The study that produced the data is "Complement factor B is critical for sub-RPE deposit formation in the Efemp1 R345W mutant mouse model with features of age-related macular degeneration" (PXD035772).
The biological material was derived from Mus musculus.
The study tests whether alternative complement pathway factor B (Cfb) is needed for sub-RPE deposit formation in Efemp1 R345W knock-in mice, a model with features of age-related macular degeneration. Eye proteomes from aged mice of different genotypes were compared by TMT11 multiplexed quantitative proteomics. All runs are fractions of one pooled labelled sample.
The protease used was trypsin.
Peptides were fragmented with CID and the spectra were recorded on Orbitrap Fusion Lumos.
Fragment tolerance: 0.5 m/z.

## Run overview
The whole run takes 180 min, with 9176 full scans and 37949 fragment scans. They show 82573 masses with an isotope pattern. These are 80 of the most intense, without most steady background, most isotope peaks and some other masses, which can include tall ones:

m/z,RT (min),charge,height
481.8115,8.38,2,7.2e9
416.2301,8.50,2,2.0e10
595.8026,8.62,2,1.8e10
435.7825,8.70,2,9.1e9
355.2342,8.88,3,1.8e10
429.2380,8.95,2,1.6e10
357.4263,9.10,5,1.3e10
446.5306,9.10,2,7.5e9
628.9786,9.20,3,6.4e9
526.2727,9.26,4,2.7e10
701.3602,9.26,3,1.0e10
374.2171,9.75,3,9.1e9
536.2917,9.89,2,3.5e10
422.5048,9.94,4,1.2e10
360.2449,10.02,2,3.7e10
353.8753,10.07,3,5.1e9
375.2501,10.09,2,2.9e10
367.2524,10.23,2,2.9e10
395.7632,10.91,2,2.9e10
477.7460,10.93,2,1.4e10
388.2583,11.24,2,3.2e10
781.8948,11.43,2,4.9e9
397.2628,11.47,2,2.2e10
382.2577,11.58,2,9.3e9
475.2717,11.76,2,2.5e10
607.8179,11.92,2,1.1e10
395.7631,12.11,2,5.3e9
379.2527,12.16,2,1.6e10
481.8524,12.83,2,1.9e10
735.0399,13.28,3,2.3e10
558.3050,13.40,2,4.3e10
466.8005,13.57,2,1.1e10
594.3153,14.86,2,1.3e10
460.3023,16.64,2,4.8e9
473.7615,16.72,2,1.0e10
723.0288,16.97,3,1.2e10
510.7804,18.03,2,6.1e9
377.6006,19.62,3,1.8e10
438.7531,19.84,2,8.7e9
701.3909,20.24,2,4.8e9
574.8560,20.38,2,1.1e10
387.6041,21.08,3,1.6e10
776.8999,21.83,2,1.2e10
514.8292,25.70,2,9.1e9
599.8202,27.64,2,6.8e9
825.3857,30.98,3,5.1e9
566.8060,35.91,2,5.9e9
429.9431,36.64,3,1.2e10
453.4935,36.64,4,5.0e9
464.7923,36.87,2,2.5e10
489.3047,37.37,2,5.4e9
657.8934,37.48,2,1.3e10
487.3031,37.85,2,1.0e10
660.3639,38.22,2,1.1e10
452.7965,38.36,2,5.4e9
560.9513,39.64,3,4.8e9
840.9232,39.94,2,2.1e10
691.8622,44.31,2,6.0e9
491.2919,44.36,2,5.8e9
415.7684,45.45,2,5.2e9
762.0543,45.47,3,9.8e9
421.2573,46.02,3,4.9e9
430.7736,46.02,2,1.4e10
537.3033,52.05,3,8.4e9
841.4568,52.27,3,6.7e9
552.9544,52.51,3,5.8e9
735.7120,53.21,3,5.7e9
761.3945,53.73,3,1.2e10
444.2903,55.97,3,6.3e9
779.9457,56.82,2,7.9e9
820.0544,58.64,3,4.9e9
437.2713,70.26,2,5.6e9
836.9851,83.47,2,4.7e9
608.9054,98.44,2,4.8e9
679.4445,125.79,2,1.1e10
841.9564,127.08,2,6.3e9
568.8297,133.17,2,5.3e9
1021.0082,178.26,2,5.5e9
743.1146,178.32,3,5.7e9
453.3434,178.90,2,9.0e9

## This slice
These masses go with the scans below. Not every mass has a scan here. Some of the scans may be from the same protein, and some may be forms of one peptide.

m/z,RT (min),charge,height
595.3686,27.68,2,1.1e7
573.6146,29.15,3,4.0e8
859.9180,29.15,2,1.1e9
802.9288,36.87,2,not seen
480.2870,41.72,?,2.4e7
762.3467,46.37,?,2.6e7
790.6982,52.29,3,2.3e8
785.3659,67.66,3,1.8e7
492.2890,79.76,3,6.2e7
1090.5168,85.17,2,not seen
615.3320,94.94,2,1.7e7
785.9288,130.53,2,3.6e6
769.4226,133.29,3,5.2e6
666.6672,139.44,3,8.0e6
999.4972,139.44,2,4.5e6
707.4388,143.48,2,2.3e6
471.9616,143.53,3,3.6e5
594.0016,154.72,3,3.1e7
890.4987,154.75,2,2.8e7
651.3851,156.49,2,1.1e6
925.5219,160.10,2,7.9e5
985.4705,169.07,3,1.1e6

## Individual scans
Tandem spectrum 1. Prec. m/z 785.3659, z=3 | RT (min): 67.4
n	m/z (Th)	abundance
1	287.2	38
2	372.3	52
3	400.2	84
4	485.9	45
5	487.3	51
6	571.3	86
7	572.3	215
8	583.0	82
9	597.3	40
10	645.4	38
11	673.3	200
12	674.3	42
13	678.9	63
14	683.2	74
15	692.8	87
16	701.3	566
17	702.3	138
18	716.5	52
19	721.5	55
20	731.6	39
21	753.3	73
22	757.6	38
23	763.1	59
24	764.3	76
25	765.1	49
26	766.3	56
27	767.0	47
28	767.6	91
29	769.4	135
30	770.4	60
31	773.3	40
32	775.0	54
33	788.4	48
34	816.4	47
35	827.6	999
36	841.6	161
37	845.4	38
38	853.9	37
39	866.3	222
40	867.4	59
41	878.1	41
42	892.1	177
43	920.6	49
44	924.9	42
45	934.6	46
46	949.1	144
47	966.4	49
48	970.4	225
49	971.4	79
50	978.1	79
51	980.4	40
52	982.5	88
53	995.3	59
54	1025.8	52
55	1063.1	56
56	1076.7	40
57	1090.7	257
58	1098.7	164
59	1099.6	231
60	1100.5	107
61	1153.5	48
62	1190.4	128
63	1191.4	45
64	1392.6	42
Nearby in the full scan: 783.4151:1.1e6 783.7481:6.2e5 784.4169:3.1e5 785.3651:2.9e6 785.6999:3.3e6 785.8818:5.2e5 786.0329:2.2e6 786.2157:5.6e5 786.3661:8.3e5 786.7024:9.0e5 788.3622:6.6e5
Assignments:
m/z 572.3: y6
m/z 701.3: y7 +E
m/z 816.4: y8 +D
m/z 970.4: y10 +PG
m/z 485.9: y10^2+
m/z 1190.4: y12 +GY
m/z 841.6: y16^2+
m/z 934.6: y18^2+ +GE
m/z 978.1: y19^2+ +S
m/z 287.2: b1 +[TMT6plex]-G
m/z 400.2: b2 +I
m/z 487.3: b3 +S
m/z 673.3: b5 +GE
m/z 788.4: b6 +D
m/z 845.4: b7 +G
m/z 583.0: b9^2+ +YR
m/z 692.8: b11^2+ +GY
m/z 827.6: b14^2+ +PGD
m/z 892.1: b15^2+ +E
m/z 920.6: b16^2+ +G
m/z 949.1: b17^2+ +G
m/z 1090.7: b20^2+ +PGE
m/z 683.2: y7-H2O
m/z 372.3: a2
m/z 645.4: a5
m/z 980.4: a8
m/z 674.3: b5 isotope
m/z 702.3: y7 isotope
m/z 971.4: y10 isotope
m/z 1191.4: y12 isotope
ID: [TMT6plex]-GISGEDGYRGYPGDEGGPGER
Probability: 99%
Alternative assignments: -
Protein: Collagen alpha-3(VI) chain (Col6a3, E9PWQ3)

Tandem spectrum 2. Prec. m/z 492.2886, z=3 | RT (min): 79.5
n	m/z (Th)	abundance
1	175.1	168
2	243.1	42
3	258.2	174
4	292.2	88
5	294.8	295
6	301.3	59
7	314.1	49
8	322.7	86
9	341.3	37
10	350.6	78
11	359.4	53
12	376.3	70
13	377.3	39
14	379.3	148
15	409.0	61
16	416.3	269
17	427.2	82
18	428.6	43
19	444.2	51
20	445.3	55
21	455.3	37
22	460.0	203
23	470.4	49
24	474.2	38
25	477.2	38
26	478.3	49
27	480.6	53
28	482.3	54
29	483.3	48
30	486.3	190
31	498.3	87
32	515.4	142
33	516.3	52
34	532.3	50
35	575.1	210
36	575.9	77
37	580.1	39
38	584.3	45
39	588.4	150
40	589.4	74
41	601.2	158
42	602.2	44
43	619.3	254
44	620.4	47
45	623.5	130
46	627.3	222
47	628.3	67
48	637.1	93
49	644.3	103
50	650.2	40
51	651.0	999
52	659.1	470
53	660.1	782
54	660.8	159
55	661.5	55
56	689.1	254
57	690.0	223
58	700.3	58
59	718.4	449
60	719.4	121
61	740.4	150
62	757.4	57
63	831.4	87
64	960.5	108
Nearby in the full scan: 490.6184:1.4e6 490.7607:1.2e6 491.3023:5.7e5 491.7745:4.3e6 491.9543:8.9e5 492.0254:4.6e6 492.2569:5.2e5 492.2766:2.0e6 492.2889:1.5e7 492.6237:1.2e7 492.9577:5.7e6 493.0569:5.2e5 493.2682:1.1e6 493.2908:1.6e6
Assignments:
m/z 175.1: y1 +R
m/z 444.2: y3 +IR
m/z 515.4: y4 +A
m/z 258.2: y4^2+
m/z 644.3: y5 +E
m/z 322.7: y5^2+
m/z 757.4: y6 +L
m/z 379.3: y6^2+
m/z 580.1: y10^2+
m/z 445.3: b2 +[TMT6plex]-SQ
m/z 532.3: b3 +S
m/z 619.3: b4 +S
m/z 718.4: b5 +V
m/z 831.4: b6 +L
m/z 416.3: b6^2+
m/z 960.5: b7 +E
m/z 651.0: b10^2+ +AIR
m/z 498.3: y4-NH3
m/z 627.3: y5-NH3
m/z 740.4: y6-NH3
m/z 601.2: b4-H2O
m/z 700.3: b5-H2O
m/z 427.2: b2-H2O or y3-NH3
m/z 486.3: parent-H2O^3+
m/z 620.4: b4 isotope
m/z 628.3: y5-NH3 isotope
m/z 719.4: b5 isotope
ID: [TMT6plex]-SQSSVLEAIRR
Probability: 99%
Alternative assignments: -
Protein: Collagen alpha-3(VI) chain (Col6a3, E9PWQ3)

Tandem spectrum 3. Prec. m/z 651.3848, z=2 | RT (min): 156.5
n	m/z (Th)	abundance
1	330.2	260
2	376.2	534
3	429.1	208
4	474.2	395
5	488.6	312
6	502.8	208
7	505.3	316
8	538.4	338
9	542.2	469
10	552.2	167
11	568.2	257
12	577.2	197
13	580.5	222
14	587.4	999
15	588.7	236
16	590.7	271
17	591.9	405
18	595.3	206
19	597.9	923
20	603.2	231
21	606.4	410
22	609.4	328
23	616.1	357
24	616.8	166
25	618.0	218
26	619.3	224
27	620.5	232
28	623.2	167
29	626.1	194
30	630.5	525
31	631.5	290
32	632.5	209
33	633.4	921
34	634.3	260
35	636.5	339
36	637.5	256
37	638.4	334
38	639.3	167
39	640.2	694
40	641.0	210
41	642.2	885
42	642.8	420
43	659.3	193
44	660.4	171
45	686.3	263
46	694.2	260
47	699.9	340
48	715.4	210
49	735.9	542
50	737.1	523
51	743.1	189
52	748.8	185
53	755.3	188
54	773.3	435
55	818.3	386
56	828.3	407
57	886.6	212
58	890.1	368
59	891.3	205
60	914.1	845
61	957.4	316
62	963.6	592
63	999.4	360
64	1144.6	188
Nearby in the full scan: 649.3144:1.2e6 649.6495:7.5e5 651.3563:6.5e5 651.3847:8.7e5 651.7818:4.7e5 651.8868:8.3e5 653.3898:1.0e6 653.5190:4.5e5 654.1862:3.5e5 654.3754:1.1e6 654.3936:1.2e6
Assignments:
m/z 616.1: y5
m/z 715.4: y6 +V
m/z 828.3: y7 +L
m/z 957.4: y8 +E
m/z 474.2: b2 +[TMT6plex]-DE
m/z 587.4: b3 +L
m/z 686.3: b4 +V
m/z 773.3: b5 +S
m/z 999.4: b7 +IL
m/z 755.3: b5-H2O
m/z 642.2: parent-H2O^2+
ID: [TMT6plex]-DELVSILQR
Probability: 99%
Alternative assignments: -
Protein: Origin recognition complex subunit 3 (Orc3, Q9JK30)

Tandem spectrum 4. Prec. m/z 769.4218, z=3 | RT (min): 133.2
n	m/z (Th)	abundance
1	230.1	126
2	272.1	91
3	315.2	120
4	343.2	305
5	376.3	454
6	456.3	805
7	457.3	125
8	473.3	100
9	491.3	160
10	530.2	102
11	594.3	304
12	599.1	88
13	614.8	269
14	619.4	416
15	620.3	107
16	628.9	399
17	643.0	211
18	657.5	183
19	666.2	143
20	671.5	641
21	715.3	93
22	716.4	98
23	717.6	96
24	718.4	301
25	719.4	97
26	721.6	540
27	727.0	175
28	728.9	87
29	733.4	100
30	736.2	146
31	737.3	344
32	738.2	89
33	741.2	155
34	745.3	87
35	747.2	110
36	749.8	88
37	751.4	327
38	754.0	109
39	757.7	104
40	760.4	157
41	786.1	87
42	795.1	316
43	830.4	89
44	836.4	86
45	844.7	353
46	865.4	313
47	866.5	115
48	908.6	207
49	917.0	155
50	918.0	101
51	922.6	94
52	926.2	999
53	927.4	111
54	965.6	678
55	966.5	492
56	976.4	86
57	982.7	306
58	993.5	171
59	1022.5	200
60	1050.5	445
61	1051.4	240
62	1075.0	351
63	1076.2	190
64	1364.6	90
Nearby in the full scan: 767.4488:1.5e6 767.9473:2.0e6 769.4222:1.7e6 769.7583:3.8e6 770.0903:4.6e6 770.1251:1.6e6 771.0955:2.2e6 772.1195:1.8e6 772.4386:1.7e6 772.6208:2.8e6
Assignments:
m/z 376.3: y1 +K[TMT6plex]
m/z 491.3: y2 +D
m/z 619.4: y3 +Q
m/z 718.4: y4 +V
m/z 865.4: y5 +F
m/z 993.5: y6 +Q
m/z 1050.5: y7 +G
m/z 594.3: y8^2+ +H
m/z 643.0: y9^2+ +P
m/z 671.5: y10^2+ +G
m/z 736.2: y11^2+ +E
m/z 926.2: y15^2+
m/z 982.7: y16^2+ +L
m/z 343.2: b1 +[TMT6plex]-L
m/z 456.3: b2 +L
m/z 836.4: b6
m/z 1022.5: b8 +EG
m/z 628.9: b10^2+ +PH
m/z 657.5: b11^2+ +G
m/z 721.6: b12^2+ +Q
m/z 795.1: b13^2+ +F
m/z 844.7: b14^2+ +V
m/z 908.6: b15^2+ +Q
m/z 473.3: y2-H2O
m/z 976.4: y6-NH3
m/z 727.0: y11-H2O^2+
m/z 917.0: y15-H2O^2+
m/z 786.1: b13-H2O^2+
m/z 315.2: a1
m/z 965.6: b7 or b16^2+
m/z 457.3: b2 isotope
m/z 620.3: y3 isotope
m/z 719.4: y4 isotope
m/z 866.5: y5 isotope
m/z 1051.4: y7 isotope
ID: [TMT6plex]-LLPPDAEGPHGQFVQDK[TMT6plex]
Probability: 99%
Alternative assignments: -
Protein: Carbonyl reductase [NADPH] 1 (Cbr1, P48758)

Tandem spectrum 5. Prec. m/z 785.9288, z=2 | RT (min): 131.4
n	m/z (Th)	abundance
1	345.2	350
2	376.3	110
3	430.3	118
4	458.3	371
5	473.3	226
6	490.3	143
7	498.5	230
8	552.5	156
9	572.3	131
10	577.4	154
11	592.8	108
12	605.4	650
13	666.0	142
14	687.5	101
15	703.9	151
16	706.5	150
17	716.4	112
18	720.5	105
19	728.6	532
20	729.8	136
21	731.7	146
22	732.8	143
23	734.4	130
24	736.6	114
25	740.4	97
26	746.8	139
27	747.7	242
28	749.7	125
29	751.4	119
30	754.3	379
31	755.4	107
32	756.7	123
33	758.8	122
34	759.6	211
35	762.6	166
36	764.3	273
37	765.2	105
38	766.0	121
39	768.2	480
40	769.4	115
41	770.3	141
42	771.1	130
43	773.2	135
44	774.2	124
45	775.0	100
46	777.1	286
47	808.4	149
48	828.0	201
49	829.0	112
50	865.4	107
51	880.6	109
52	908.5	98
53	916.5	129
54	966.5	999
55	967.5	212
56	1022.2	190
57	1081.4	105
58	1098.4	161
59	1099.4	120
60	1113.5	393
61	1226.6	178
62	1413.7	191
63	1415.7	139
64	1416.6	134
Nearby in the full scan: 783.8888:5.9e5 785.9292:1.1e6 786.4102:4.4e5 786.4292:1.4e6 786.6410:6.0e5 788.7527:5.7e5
Assignments:
m/z 376.3: y1 +K[TMT6plex]
m/z 490.3: y2 +N
m/z 706.5: y4 +SE
m/z 966.5: y6 +PY
m/z 1113.5: y7 +F
m/z 1226.6: y8 +I
m/z 345.2: b1 +[TMT6plex]-D
m/z 458.3: b2 +I
m/z 605.4: b3 +F
m/z 865.4: b5 +PY
m/z 1081.4: b7 +SE
m/z 473.3: y2-NH3
m/z 430.3: a2
m/z 577.4: a3
m/z 777.1: parent-H2O^2+
m/z 967.5: y6 isotope
ID: [TMT6plex]-DIFPYSENK[TMT6plex]
Probability: 98%
Alternative assignments: -
Protein: PC4 and SFRS1-interacting protein (Psip1, Q99JF8)

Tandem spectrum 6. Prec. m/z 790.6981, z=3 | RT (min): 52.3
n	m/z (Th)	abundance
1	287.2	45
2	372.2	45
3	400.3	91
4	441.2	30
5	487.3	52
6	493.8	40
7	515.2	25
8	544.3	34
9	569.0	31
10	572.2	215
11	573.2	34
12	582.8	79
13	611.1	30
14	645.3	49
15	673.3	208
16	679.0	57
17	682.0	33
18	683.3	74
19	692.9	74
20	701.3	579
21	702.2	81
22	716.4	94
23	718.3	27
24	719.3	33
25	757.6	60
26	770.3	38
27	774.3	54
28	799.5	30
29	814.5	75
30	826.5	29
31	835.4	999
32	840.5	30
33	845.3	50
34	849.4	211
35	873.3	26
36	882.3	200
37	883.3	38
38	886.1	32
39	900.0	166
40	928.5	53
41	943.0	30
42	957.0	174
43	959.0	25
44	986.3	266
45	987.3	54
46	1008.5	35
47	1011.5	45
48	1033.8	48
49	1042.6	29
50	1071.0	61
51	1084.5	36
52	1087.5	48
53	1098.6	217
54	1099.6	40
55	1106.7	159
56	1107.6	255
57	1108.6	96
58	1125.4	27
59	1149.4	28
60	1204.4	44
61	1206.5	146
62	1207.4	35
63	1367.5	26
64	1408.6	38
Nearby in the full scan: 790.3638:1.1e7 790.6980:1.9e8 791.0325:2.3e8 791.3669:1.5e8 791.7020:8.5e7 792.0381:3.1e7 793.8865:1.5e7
Against scan 1, the neutral mass is about 16.00 Da heavier. Recurring here: that scan's b2, b3, b5, b7, b9^2+, b11^2+, y6 and y7. Moved by the same mass, divided by the ion's charge: that scan's b14^2+ to 835.4, b15^2+ to 900.0, b16^2+ to 928.5, b17^2+ to 957.0, b20^2+ to 1098.6.
Assignments:
m/z 515.2: y5
m/z 572.2: y6 +G
m/z 701.3: y7 +E
m/z 873.3: y9 +GD
m/z 493.8: y10^2+ +P[Oxidation]
m/z 1149.4: y11 +Y
m/z 1206.5: y12 +G
m/z 682.0: y13^2+ +R
m/z 849.4: y16^2+ +DGY
m/z 1042.6: y20^2+
m/z 287.2: b1 +[TMT6plex]-G
m/z 400.3: b2 +I
m/z 487.3: b3 +S
m/z 544.3: b4 +G
m/z 673.3: b5 +E
m/z 845.3: b7 +DG
m/z 1008.5: b8 +Y
m/z 582.8: b9^2+ +R
m/z 692.9: b11^2+ +GY
m/z 835.4: b14^2+ +P[Oxidation]GD
m/z 900.0: b15^2+ +E
m/z 928.5: b16^2+ +G
m/z 957.0: b17^2+ +G
m/z 1098.6: b20^2+ +PGE
m/z 441.2: y4-NH3
m/z 683.3: y7-H2O
m/z 770.3: b6-H2O
m/z 372.2: a2
m/z 645.3: a5
m/z 986.3: y10 or y19^2+
m/z 573.2: y6 isotope
m/z 702.2: y7 isotope
m/z 1207.4: y12 isotope
ID: [TMT6plex]-GISGEDGYRGYP[Oxidation]GDEGGPGER
Probability: 90%
Alternative assignments: -
Protein: Collagen alpha-3(VI) chain (Col6a3, E9PWQ3)

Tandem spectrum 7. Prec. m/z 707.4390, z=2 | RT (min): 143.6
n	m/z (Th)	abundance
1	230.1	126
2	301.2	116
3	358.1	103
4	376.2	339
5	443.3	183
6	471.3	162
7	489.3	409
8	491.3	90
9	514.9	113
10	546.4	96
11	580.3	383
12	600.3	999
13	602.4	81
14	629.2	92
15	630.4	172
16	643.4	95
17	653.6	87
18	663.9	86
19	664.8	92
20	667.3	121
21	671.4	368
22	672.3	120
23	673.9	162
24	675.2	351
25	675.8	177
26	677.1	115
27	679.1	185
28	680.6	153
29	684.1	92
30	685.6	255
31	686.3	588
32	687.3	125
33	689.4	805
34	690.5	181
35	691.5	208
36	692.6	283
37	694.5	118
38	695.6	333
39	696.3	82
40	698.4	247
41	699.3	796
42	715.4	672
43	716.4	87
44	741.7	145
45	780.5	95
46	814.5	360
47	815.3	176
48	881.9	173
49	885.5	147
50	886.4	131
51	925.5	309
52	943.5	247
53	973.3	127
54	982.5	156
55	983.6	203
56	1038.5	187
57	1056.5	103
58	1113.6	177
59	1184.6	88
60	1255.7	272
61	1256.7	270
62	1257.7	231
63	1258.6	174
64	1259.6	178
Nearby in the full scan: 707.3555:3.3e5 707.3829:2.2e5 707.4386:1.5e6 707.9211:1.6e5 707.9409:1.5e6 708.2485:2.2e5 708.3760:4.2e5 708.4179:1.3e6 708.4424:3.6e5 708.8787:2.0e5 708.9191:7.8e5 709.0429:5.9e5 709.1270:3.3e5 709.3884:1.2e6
Assignments:
m/z 376.2: y1 +K[TMT6plex]
m/z 489.3: y2 +I
m/z 715.4: y4 +PE
m/z 814.5: y5 +V
m/z 943.5: y6 +E
m/z 1056.5: y7 +I
m/z 1113.6: y8 +G
m/z 301.2: b1 +[TMT6plex]-A
m/z 600.3: b4 +GIE
m/z 699.3: b5 +V
m/z 925.5: b7 +PE
m/z 443.3: a3
m/z 358.1: b2 or y4^2+
m/z 471.3: b3 or y2-H2O
m/z 716.4: y4 isotope
m/z 815.3: y5 isotope
ID: [TMT6plex]-AGIEVPEIK[TMT6plex]
Probability: 99%
Alternative assignments: -
Protein: Peptidyl-glycine alpha-amidating monooxygenase (Pam, P97467)

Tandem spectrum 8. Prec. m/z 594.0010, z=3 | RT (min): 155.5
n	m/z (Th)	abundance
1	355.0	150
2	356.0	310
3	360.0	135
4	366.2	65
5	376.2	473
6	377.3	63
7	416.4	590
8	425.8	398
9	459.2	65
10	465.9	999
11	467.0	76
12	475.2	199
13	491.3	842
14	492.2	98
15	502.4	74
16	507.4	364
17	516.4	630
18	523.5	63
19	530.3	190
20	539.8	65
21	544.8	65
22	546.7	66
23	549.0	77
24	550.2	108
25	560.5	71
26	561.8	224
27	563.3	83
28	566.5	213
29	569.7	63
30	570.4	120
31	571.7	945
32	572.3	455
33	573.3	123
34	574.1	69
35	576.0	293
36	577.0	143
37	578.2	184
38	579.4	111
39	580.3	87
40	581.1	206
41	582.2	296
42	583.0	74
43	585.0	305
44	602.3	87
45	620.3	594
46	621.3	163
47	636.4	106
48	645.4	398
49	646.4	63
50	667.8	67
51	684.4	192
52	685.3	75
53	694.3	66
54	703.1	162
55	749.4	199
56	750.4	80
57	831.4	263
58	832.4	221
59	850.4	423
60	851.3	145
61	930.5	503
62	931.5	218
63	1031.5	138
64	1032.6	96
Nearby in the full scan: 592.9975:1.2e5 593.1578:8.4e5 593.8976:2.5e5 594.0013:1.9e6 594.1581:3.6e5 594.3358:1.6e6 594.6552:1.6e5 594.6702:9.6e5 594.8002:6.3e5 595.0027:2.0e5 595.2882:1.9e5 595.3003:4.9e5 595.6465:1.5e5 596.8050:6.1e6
Assignments:
m/z 376.2: y1 +K[TMT6plex]
m/z 491.3: y2 +D
m/z 620.3: y3 +E
m/z 749.4: y4 +E
m/z 850.4: y5 +T
m/z 425.8: y5^2+
m/z 475.2: y6^2+ +V
m/z 549.0: y7^2+ +F
m/z 570.4: b4
m/z 684.4: b5 +N
m/z 831.4: b6 +F
m/z 416.4: b6^2+
m/z 930.5: b7 +V
m/z 465.9: b7^2+
m/z 1031.5: b8 +T
m/z 516.4: b8^2+
m/z 581.1: b9^2+ +E
m/z 645.4: b10^2+ +E
m/z 703.1: b11^2+ +D
m/z 602.3: y3-H2O
m/z 539.8: y7-H2O^2+
m/z 507.4: b8-H2O^2+
m/z 636.4: b10-H2O^2+
m/z 377.3: y1 isotope
m/z 492.2: y2 isotope
m/z 621.3: y3 isotope
m/z 685.3: b5 isotope
m/z 750.4: y4 isotope
m/z 851.3: y5 isotope
m/z 931.5: b7 isotope
m/z 1032.6: b8 isotope
ID: [TMT6plex]-GVAINFVTEEDK[TMT6plex]
Probability: 99%
Alternative assignments: -
Protein: Eukaryotic initiation factor 4A-II (Eif4a2, P10630)

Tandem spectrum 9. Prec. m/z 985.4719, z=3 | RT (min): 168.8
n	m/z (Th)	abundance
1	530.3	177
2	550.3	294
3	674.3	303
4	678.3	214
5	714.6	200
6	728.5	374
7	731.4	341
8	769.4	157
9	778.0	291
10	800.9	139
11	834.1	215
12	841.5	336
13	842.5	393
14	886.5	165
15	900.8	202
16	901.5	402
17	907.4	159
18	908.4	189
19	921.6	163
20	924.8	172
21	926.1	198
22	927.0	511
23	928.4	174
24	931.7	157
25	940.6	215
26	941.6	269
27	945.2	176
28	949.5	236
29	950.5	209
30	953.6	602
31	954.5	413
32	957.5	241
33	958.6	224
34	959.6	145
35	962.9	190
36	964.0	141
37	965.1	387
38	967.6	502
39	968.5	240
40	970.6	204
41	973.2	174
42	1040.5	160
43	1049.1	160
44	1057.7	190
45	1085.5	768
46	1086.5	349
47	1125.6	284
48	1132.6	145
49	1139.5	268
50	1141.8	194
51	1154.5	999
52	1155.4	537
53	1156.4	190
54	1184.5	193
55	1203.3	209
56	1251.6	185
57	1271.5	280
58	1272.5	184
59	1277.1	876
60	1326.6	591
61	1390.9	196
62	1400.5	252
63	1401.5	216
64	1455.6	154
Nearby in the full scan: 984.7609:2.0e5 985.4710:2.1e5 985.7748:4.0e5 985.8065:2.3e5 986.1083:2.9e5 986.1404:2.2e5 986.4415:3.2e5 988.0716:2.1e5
Assignments:
m/z 550.3: y4
m/z 678.3: y5 +Q
m/z 841.5: y6 +Y
m/z 970.6: y7 +E
m/z 1085.5: y8 +D
m/z 1184.5: y9 +V
m/z 1271.5: y10 +S
m/z 1400.5: y11 +E
m/z 900.8: y15^2+
m/z 674.3: b4
m/z 731.4: b5 +G
m/z 1040.5: b8 +PPD
m/z 1154.5: b9 +N
m/z 1251.6: b10 +P
m/z 1455.6: b12 +GF
m/z 728.5: b12^2+
m/z 778.0: b13^2+ +V
m/z 842.5: b14^2+ +E
m/z 1057.7: b18^2+
m/z 1139.5: b19^2+ +Y
m/z 1203.3: b20^2+ +Q
m/z 1277.1: b21^2+ +F
m/z 1326.6: b22^2+ +V
m/z 1390.9: b23^2+ +E
m/z 1086.5: y8 isotope
m/z 1155.4: b9 isotope
m/z 1272.5: y10 isotope
m/z 1401.5: y11 isotope
ID: [TMT6plex]-SQTQGPPDNPGFVESVDEYQFVER
Probability: 99%
Alternative assignments: -
Protein: Large ribosomal subunit protein mL49 (Mrpl49, Q9CQ40)

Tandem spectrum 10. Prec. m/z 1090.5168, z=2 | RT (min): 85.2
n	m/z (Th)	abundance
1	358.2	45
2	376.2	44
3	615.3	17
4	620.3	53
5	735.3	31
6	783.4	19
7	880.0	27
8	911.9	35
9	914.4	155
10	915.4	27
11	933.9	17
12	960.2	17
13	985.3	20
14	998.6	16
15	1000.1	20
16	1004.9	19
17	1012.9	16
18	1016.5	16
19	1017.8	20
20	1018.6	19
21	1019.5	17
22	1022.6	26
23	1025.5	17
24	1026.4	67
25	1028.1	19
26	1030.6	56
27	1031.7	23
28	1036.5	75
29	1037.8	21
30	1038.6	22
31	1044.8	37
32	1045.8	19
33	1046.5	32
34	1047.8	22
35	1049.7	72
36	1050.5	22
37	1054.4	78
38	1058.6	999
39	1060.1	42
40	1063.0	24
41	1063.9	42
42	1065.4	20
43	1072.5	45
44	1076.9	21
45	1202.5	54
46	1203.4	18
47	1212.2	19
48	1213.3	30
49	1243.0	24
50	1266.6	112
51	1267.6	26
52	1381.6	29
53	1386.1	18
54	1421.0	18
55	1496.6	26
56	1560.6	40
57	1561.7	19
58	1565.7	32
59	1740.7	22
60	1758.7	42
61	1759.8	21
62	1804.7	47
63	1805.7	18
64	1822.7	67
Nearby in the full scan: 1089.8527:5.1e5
Assignments:
m/z 376.2: y1 +K[TMT6plex]
m/z 620.3: y3 +ED
m/z 735.3: y4 +D
m/z 1266.6: y9
m/z 1381.6: y10 +D
m/z 1565.7: y12 +PS
m/z 1822.7: y14 +PC[Carbamidomethyl]
m/z 911.9: y14^2+
m/z 358.2: b1 +[TMT6plex]-Q
m/z 615.3: b3 +PC[Carbamidomethyl]
m/z 914.4: b6 +PSD
m/z 1560.6: b12
m/z 915.4: b6 isotope
m/z 1267.6: y9 isotope
m/z 1561.7: b12 isotope
ID: [TMT6plex]-QPC[Carbamidomethyl]PSDGDM[Oxidation]VIDEDK[TMT6plex]
Probability: 99%
Alternative assignments: -
Protein: PC4 and SFRS1-interacting protein (Psip1, Q99JF8)

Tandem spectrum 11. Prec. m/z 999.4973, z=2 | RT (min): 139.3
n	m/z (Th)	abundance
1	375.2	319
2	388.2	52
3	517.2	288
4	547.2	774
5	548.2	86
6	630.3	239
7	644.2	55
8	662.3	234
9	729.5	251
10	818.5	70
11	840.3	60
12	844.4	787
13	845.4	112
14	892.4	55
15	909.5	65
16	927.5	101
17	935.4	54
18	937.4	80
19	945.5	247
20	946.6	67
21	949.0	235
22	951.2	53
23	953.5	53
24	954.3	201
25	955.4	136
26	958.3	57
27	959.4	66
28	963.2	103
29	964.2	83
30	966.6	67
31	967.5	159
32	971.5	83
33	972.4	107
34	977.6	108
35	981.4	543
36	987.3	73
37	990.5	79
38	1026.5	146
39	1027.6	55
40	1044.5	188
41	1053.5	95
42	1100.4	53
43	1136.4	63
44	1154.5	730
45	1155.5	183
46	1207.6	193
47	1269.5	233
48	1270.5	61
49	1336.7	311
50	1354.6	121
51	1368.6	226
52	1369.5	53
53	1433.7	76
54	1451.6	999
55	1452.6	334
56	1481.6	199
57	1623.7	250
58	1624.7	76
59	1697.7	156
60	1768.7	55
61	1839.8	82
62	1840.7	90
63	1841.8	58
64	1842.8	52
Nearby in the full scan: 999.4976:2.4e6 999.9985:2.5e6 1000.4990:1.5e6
Assignments:
m/z 375.2: y3 +SIR
m/z 547.2: y5 +GD
m/z 662.3: y6 +D
m/z 954.3: y8 +YE
m/z 1053.5: y9 +V
m/z 1154.5: y10 +T
m/z 1269.5: y11 +D
m/z 1368.6: y12 +V
m/z 1481.6: y13 +I
m/z 1697.7: y15 +SE
m/z 388.2: b2 +[TMT6plex]-AS
m/z 517.2: b3 +E
m/z 630.3: b4 +I
m/z 729.5: b5 +V
m/z 844.4: b6 +D
m/z 945.5: b7 +T
m/z 1044.5: b8 +V
m/z 1207.6: b9 +Y
m/z 1336.7: b10 +E
m/z 1451.6: b11 +D
m/z 1623.7: b13 +GD
m/z 644.2: y6-H2O
m/z 937.4: y8-NH3
m/z 1136.4: y10-H2O
m/z 840.3: y15-H2O^2+
m/z 927.5: b7-H2O
m/z 1026.5: b8-H2O
m/z 1433.7: b11-H2O
m/z 990.5: parent-H2O^2+
m/z 548.2: y5 isotope
m/z 845.4: b6 isotope
m/z 946.6: b7 isotope
m/z 955.4: y8 isotope
m/z 1027.6: b8-H2O isotope
m/z 1155.5: y10 isotope
m/z 1270.5: y11 isotope
m/z 1369.5: y12 isotope
m/z 1452.6: b11 isotope
m/z 1624.7: b13 isotope
ID: [TMT6plex]-ASEIVDTVYEDGDSIR
Probability: 99%
Alternative assignments: -
Protein: Collagen alpha-3(VI) chain (Col6a3, E9PWQ3)

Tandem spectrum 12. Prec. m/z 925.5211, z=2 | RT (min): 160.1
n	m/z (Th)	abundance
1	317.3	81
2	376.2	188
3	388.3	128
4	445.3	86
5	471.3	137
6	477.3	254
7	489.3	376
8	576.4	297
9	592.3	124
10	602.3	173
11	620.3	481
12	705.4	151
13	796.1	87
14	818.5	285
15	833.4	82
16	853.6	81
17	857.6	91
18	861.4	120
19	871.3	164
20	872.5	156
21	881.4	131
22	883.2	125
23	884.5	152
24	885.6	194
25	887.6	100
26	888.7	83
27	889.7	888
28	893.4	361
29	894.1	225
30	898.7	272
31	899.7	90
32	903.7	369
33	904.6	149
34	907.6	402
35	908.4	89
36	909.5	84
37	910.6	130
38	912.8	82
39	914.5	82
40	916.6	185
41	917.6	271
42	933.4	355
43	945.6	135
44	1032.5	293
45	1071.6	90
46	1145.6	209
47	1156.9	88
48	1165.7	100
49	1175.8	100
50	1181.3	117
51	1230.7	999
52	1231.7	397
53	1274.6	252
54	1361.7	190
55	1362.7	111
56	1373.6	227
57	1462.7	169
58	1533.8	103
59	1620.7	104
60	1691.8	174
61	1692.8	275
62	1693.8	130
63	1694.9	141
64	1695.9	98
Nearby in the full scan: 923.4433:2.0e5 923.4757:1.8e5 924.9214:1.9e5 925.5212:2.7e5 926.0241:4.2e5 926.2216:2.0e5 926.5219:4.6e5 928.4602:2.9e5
Assignments:
m/z 376.2: y1 +K[TMT6plex]
m/z 477.3: y2 +T
m/z 576.4: y3 +V
m/z 705.4: y4 +E
m/z 818.5: y5 +L
m/z 917.6: y6 +V
m/z 1230.7: y9 +PTD
m/z 1361.7: y10 +M
m/z 1462.7: y11 +T
m/z 1533.8: y12 +A
m/z 317.3: b1 +[TMT6plex]-S
m/z 388.3: b2 +A
m/z 489.3: b3 +T
m/z 620.3: b4 +M
m/z 933.4: b7 +PTD
m/z 1145.6: b9 +VL
m/z 1274.6: b10 +E
m/z 1373.6: b11 +V
m/z 471.3: b3-H2O
m/z 602.3: b4-H2O
m/z 592.3: a4
m/z 1032.5: b8 or y7
m/z 916.6: parent-H2O^2+
m/z 1231.7: y9 isotope
m/z 1362.7: y10 isotope
ID: [TMT6plex]-SATMPTDVLEVTK[TMT6plex]
Probability: 99%
Alternative assignments: -
Protein: Eukaryotic initiation factor 4A-II (Eif4a2, P10630)

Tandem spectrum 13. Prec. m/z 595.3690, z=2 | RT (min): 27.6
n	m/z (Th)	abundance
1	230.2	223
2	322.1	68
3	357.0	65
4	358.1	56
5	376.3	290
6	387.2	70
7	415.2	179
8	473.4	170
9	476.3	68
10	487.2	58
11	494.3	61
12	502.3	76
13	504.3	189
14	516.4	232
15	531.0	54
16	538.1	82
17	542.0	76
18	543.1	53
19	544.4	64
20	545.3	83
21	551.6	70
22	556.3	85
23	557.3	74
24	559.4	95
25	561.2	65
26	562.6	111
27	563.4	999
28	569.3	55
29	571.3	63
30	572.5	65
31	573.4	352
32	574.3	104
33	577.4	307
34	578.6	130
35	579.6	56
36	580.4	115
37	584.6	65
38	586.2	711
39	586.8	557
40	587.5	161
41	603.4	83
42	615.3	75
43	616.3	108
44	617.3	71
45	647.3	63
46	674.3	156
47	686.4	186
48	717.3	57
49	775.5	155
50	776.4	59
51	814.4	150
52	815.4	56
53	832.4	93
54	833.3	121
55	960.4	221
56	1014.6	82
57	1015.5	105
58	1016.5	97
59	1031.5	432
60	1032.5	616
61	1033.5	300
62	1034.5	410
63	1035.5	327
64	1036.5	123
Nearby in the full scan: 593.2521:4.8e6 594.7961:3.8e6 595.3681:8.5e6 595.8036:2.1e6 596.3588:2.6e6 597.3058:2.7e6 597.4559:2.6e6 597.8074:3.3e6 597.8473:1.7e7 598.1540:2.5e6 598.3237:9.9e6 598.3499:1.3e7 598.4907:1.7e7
Assignments:
m/z 376.3: y1 +K[TMT6plex]
m/z 504.3: y2 +Q
m/z 603.4: y3 +V
m/z 674.3: y4 +A
m/z 775.5: y5 +T
m/z 415.2: b2 +[TMT6plex]-GQ
m/z 516.4: b3 +T
m/z 686.4: b5 +AV
m/z 814.4: b6 +Q
m/z 487.2: y2-NH3
m/z 569.3: b4-H2O
m/z 387.2: a2
m/z 586.2: parent-H2O^2+
m/z 776.4: y5 isotope
m/z 815.4: b6 isotope
ID: [TMT6plex]-GQTAVQK[TMT6plex]
Probability: 95%
Alternative assignments: -
Protein: Carbonyl reductase [NADPH] 1 (Cbr1, P48758)

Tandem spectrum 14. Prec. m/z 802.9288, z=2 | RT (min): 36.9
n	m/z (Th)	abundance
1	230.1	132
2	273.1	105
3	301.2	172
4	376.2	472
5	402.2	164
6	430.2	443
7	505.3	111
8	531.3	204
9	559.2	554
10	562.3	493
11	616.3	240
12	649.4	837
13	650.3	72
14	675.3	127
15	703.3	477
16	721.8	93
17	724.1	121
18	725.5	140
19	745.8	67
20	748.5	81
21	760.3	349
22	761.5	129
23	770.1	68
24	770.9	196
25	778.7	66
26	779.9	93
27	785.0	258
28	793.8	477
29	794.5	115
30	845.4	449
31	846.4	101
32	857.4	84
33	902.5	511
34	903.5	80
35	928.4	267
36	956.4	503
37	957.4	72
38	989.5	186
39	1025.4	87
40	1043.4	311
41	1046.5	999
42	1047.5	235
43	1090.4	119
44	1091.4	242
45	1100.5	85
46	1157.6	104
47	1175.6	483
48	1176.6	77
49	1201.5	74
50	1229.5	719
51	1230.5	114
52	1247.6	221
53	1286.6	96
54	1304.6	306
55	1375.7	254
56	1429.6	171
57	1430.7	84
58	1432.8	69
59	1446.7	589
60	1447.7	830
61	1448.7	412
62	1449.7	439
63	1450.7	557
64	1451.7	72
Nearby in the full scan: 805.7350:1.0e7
Assignments:
m/z 376.2: y1 +K[TMT6plex]
m/z 505.3: y2 +E
m/z 562.3: y3 +G
m/z 649.4: y4 +S
m/z 748.5: y5 +V
m/z 845.4: y6 +P
m/z 902.5: y7 +G
m/z 989.5: y8 +S
m/z 1046.5: y9 +G
m/z 1175.6: y10 +Q[Deamidated]
m/z 1304.6: y11 +E
m/z 301.2: b1 +[TMT6plex]-A
m/z 430.2: b2 +E
m/z 559.2: b3 +Q[Deamidated]
m/z 616.3: b4 +G
m/z 703.3: b5 +S
m/z 760.3: b6 +G
m/z 857.4: b7 +P
m/z 956.4: b8 +V
m/z 1043.4: b9 +S
m/z 1100.5: b10 +G
m/z 1229.5: b11 +E
m/z 1157.6: y10-H2O
m/z 1286.6: y11-H2O
m/z 1025.4: b9-H2O
m/z 273.1: a1
m/z 402.2: a2
m/z 531.3: a3
m/z 675.3: a5
m/z 928.4: a8
m/z 1201.5: a11
m/z 793.8: parent-H2O^2+
m/z 650.3: y4 isotope
m/z 761.5: b6 isotope
m/z 846.4: y6 isotope
m/z 903.5: y7 isotope
m/z 957.4: b8 isotope
m/z 1047.5: y9 isotope
m/z 1176.6: y10 isotope
m/z 1230.5: b11 isotope
ID: [TMT6plex]-AEQ[Deamidated]GSGPVSGEK[TMT6plex]
Probability: 99%
Alternative assignments: -
Protein: Collagen alpha-3(VI) chain (Col6a3, E9PWQ3)

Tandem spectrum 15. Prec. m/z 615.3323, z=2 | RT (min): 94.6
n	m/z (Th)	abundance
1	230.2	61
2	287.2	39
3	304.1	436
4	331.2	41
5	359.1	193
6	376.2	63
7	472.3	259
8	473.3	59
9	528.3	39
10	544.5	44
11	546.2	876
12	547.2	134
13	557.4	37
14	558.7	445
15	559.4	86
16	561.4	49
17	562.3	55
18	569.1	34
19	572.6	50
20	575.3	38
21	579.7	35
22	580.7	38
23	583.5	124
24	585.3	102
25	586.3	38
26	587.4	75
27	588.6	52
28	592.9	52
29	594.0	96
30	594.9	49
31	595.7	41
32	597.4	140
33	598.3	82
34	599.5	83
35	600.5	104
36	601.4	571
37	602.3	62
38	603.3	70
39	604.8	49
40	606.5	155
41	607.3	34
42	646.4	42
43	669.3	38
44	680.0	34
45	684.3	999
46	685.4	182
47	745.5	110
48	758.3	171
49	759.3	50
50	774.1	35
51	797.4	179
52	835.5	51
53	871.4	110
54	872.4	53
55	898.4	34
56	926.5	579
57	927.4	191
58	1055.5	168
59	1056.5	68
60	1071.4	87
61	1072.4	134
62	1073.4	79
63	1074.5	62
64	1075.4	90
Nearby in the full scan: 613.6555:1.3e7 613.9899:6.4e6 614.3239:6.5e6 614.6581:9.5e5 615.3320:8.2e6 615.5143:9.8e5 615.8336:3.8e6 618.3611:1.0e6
Assignments:
m/z 304.1: y2 +ER
m/z 546.2: y4 +IE
m/z 758.3: y6 +PN[Deamidated]
m/z 871.4: y7 +L
m/z 359.1: b1 +[TMT6plex]-E
m/z 472.3: b2 +L
m/z 684.3: b4 +PN[Deamidated]
m/z 797.4: b5 +I
m/z 926.5: b6 +E
m/z 1055.5: b7 +E
m/z 287.2: y2-NH3
m/z 528.3: y4-H2O
m/z 898.4: a6
m/z 606.5: parent-H2O^2+
m/z 473.3: b2 isotope
m/z 547.2: y4 isotope
m/z 685.4: b4 isotope
m/z 759.3: y6 isotope
m/z 872.4: y7 isotope
m/z 927.4: b6 isotope
m/z 1056.5: b7 isotope
ID: [TMT6plex]-ELPN[Deamidated]IEER
Probability: 99%
Alternative assignments: -
Protein: Collagen alpha-3(VI) chain (Col6a3, E9PWQ3)

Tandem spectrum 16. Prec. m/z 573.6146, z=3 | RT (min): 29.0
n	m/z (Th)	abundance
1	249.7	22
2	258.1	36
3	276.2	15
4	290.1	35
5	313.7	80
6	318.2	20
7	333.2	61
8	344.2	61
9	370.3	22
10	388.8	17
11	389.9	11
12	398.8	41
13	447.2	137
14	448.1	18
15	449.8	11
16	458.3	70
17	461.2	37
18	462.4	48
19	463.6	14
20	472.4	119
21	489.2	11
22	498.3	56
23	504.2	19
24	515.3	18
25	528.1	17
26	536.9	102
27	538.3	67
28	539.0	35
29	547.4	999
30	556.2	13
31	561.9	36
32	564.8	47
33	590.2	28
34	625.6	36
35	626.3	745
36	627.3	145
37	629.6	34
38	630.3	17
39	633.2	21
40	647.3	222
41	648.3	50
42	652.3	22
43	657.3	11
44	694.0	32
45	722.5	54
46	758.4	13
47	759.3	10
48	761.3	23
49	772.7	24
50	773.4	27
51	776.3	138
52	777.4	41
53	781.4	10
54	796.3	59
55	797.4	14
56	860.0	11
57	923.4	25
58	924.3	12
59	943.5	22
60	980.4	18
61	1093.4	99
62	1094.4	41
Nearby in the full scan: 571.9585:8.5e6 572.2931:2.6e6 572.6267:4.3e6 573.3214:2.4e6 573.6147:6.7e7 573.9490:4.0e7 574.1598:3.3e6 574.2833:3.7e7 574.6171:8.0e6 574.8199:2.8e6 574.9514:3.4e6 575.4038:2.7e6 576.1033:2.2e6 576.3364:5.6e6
Assignments:
m/z 333.2: y3 +GTR
m/z 461.2: y4 +Q
m/z 590.2: y5 +E
m/z 647.3: y6 +G
m/z 776.3: y7 +E
m/z 923.4: y8 +F
m/z 462.4: y8^2+
m/z 980.4: y9 +G
m/z 1093.4: y10 +P[Oxidation]
m/z 547.4: y10^2+
m/z 344.2: b2 +[TMT6plex]-GG
m/z 498.3: b4 +PG
m/z 626.3: b5 +Q
m/z 796.3: b7 +P[Oxidation]G
m/z 398.8: b7^2+
m/z 943.5: b8 +F
m/z 472.4: b8^2+
m/z 536.9: b9^2+ +E
m/z 694.0: b12^2+ +GEQ
m/z 258.1: y2-H2O
m/z 538.3: y10-H2O^2+
m/z 627.3: b5 isotope
m/z 648.3: y6 isotope
m/z 777.4: y7 isotope
m/z 797.4: b7 isotope
m/z 924.3: y8 isotope
m/z 1094.4: y10 isotope
ID: [TMT6plex]-GGPGQP[Oxidation]GFEGEQGTR
Probability: 90%
Alternative assignments: -
Protein: Collagen alpha-3(VI) chain (Col6a3, E9PWQ3)

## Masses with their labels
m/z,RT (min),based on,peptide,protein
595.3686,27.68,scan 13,[TMT6plex]-GQTAVQK[TMT6plex],Cbr1
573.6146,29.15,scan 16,[TMT6plex]-GGPGQP[Oxidation]GFEGEQGTR,Col6a3
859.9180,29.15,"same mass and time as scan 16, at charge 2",[TMT6plex]-GGPGQP[Oxidation]GFEGEQGTR,Col6a3
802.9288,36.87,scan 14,[TMT6plex]-AEQ[Deamidated]GSGPVSGEK[TMT6plex],Col6a3
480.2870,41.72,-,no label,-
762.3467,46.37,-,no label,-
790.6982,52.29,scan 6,[TMT6plex]-GISGEDGYRGYP[Oxidation]GDEGGPGER,Col6a3
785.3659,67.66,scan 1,[TMT6plex]-GISGEDGYRGYPGDEGGPGER,Col6a3
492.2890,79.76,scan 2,[TMT6plex]-SQSSVLEAIRR,Col6a3
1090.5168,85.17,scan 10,[TMT6plex]-QPC[Carbamidomethyl]PSDGDM[Oxidation]VIDEDK[TMT6plex],Psip1
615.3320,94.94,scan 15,[TMT6plex]-ELPN[Deamidated]IEER,Col6a3
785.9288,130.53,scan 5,[TMT6plex]-DIFPYSENK[TMT6plex],Psip1
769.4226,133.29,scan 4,[TMT6plex]-LLPPDAEGPHGQFVQDK[TMT6plex],Cbr1
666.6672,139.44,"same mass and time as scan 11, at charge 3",[TMT6plex]-ASEIVDTVYEDGDSIR,Col6a3
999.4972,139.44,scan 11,[TMT6plex]-ASEIVDTVYEDGDSIR,Col6a3
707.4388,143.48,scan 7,[TMT6plex]-AGIEVPEIK[TMT6plex],Pam
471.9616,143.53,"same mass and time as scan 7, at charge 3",[TMT6plex]-AGIEVPEIK[TMT6plex],Pam
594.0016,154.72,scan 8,[TMT6plex]-GVAINFVTEEDK[TMT6plex],Eif4a2
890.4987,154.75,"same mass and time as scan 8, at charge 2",[TMT6plex]-GVAINFVTEEDK[TMT6plex],Eif4a2
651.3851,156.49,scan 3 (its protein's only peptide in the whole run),[TMT6plex]-DELVSILQR,Orc3 (rests on one peptide)
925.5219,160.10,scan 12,[TMT6plex]-SATMPTDVLEVTK[TMT6plex],Eif4a2
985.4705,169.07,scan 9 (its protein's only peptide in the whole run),[TMT6plex]-SQTQGPPDNPGFVESVDEYQFVER,Mrpl49 (rests on one peptide)

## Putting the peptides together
- Scans 1, 2, 6, 11, 14, 15 and 16: 6 peptides of Collagen alpha-3(VI) chain (Col6a3, E9PWQ3). These scans cover residues 1014-1025, 1492-1502, 1598-1605, 1659-1674, 2050-2070 and 2210-2224 of its 3284 residues.
- Scans 4 and 13: 2 peptides of Carbonyl reductase [NADPH] 1 (Cbr1, P48758). These scans cover residues 43-49 and 256-272 of its 277 residues.
- Scans 5 and 10: 2 peptides of PC4 and SFRS1-interacting protein (Psip1, Q99JF8). These scans cover residues 57-65 and 201-215 of its 528 residues.
- Scans 8 and 12: 2 peptides of Eukaryotic initiation factor 4A-II (Eif4a2, P10630). These scans cover residues 214-226 and 371-382 of its 407 residues.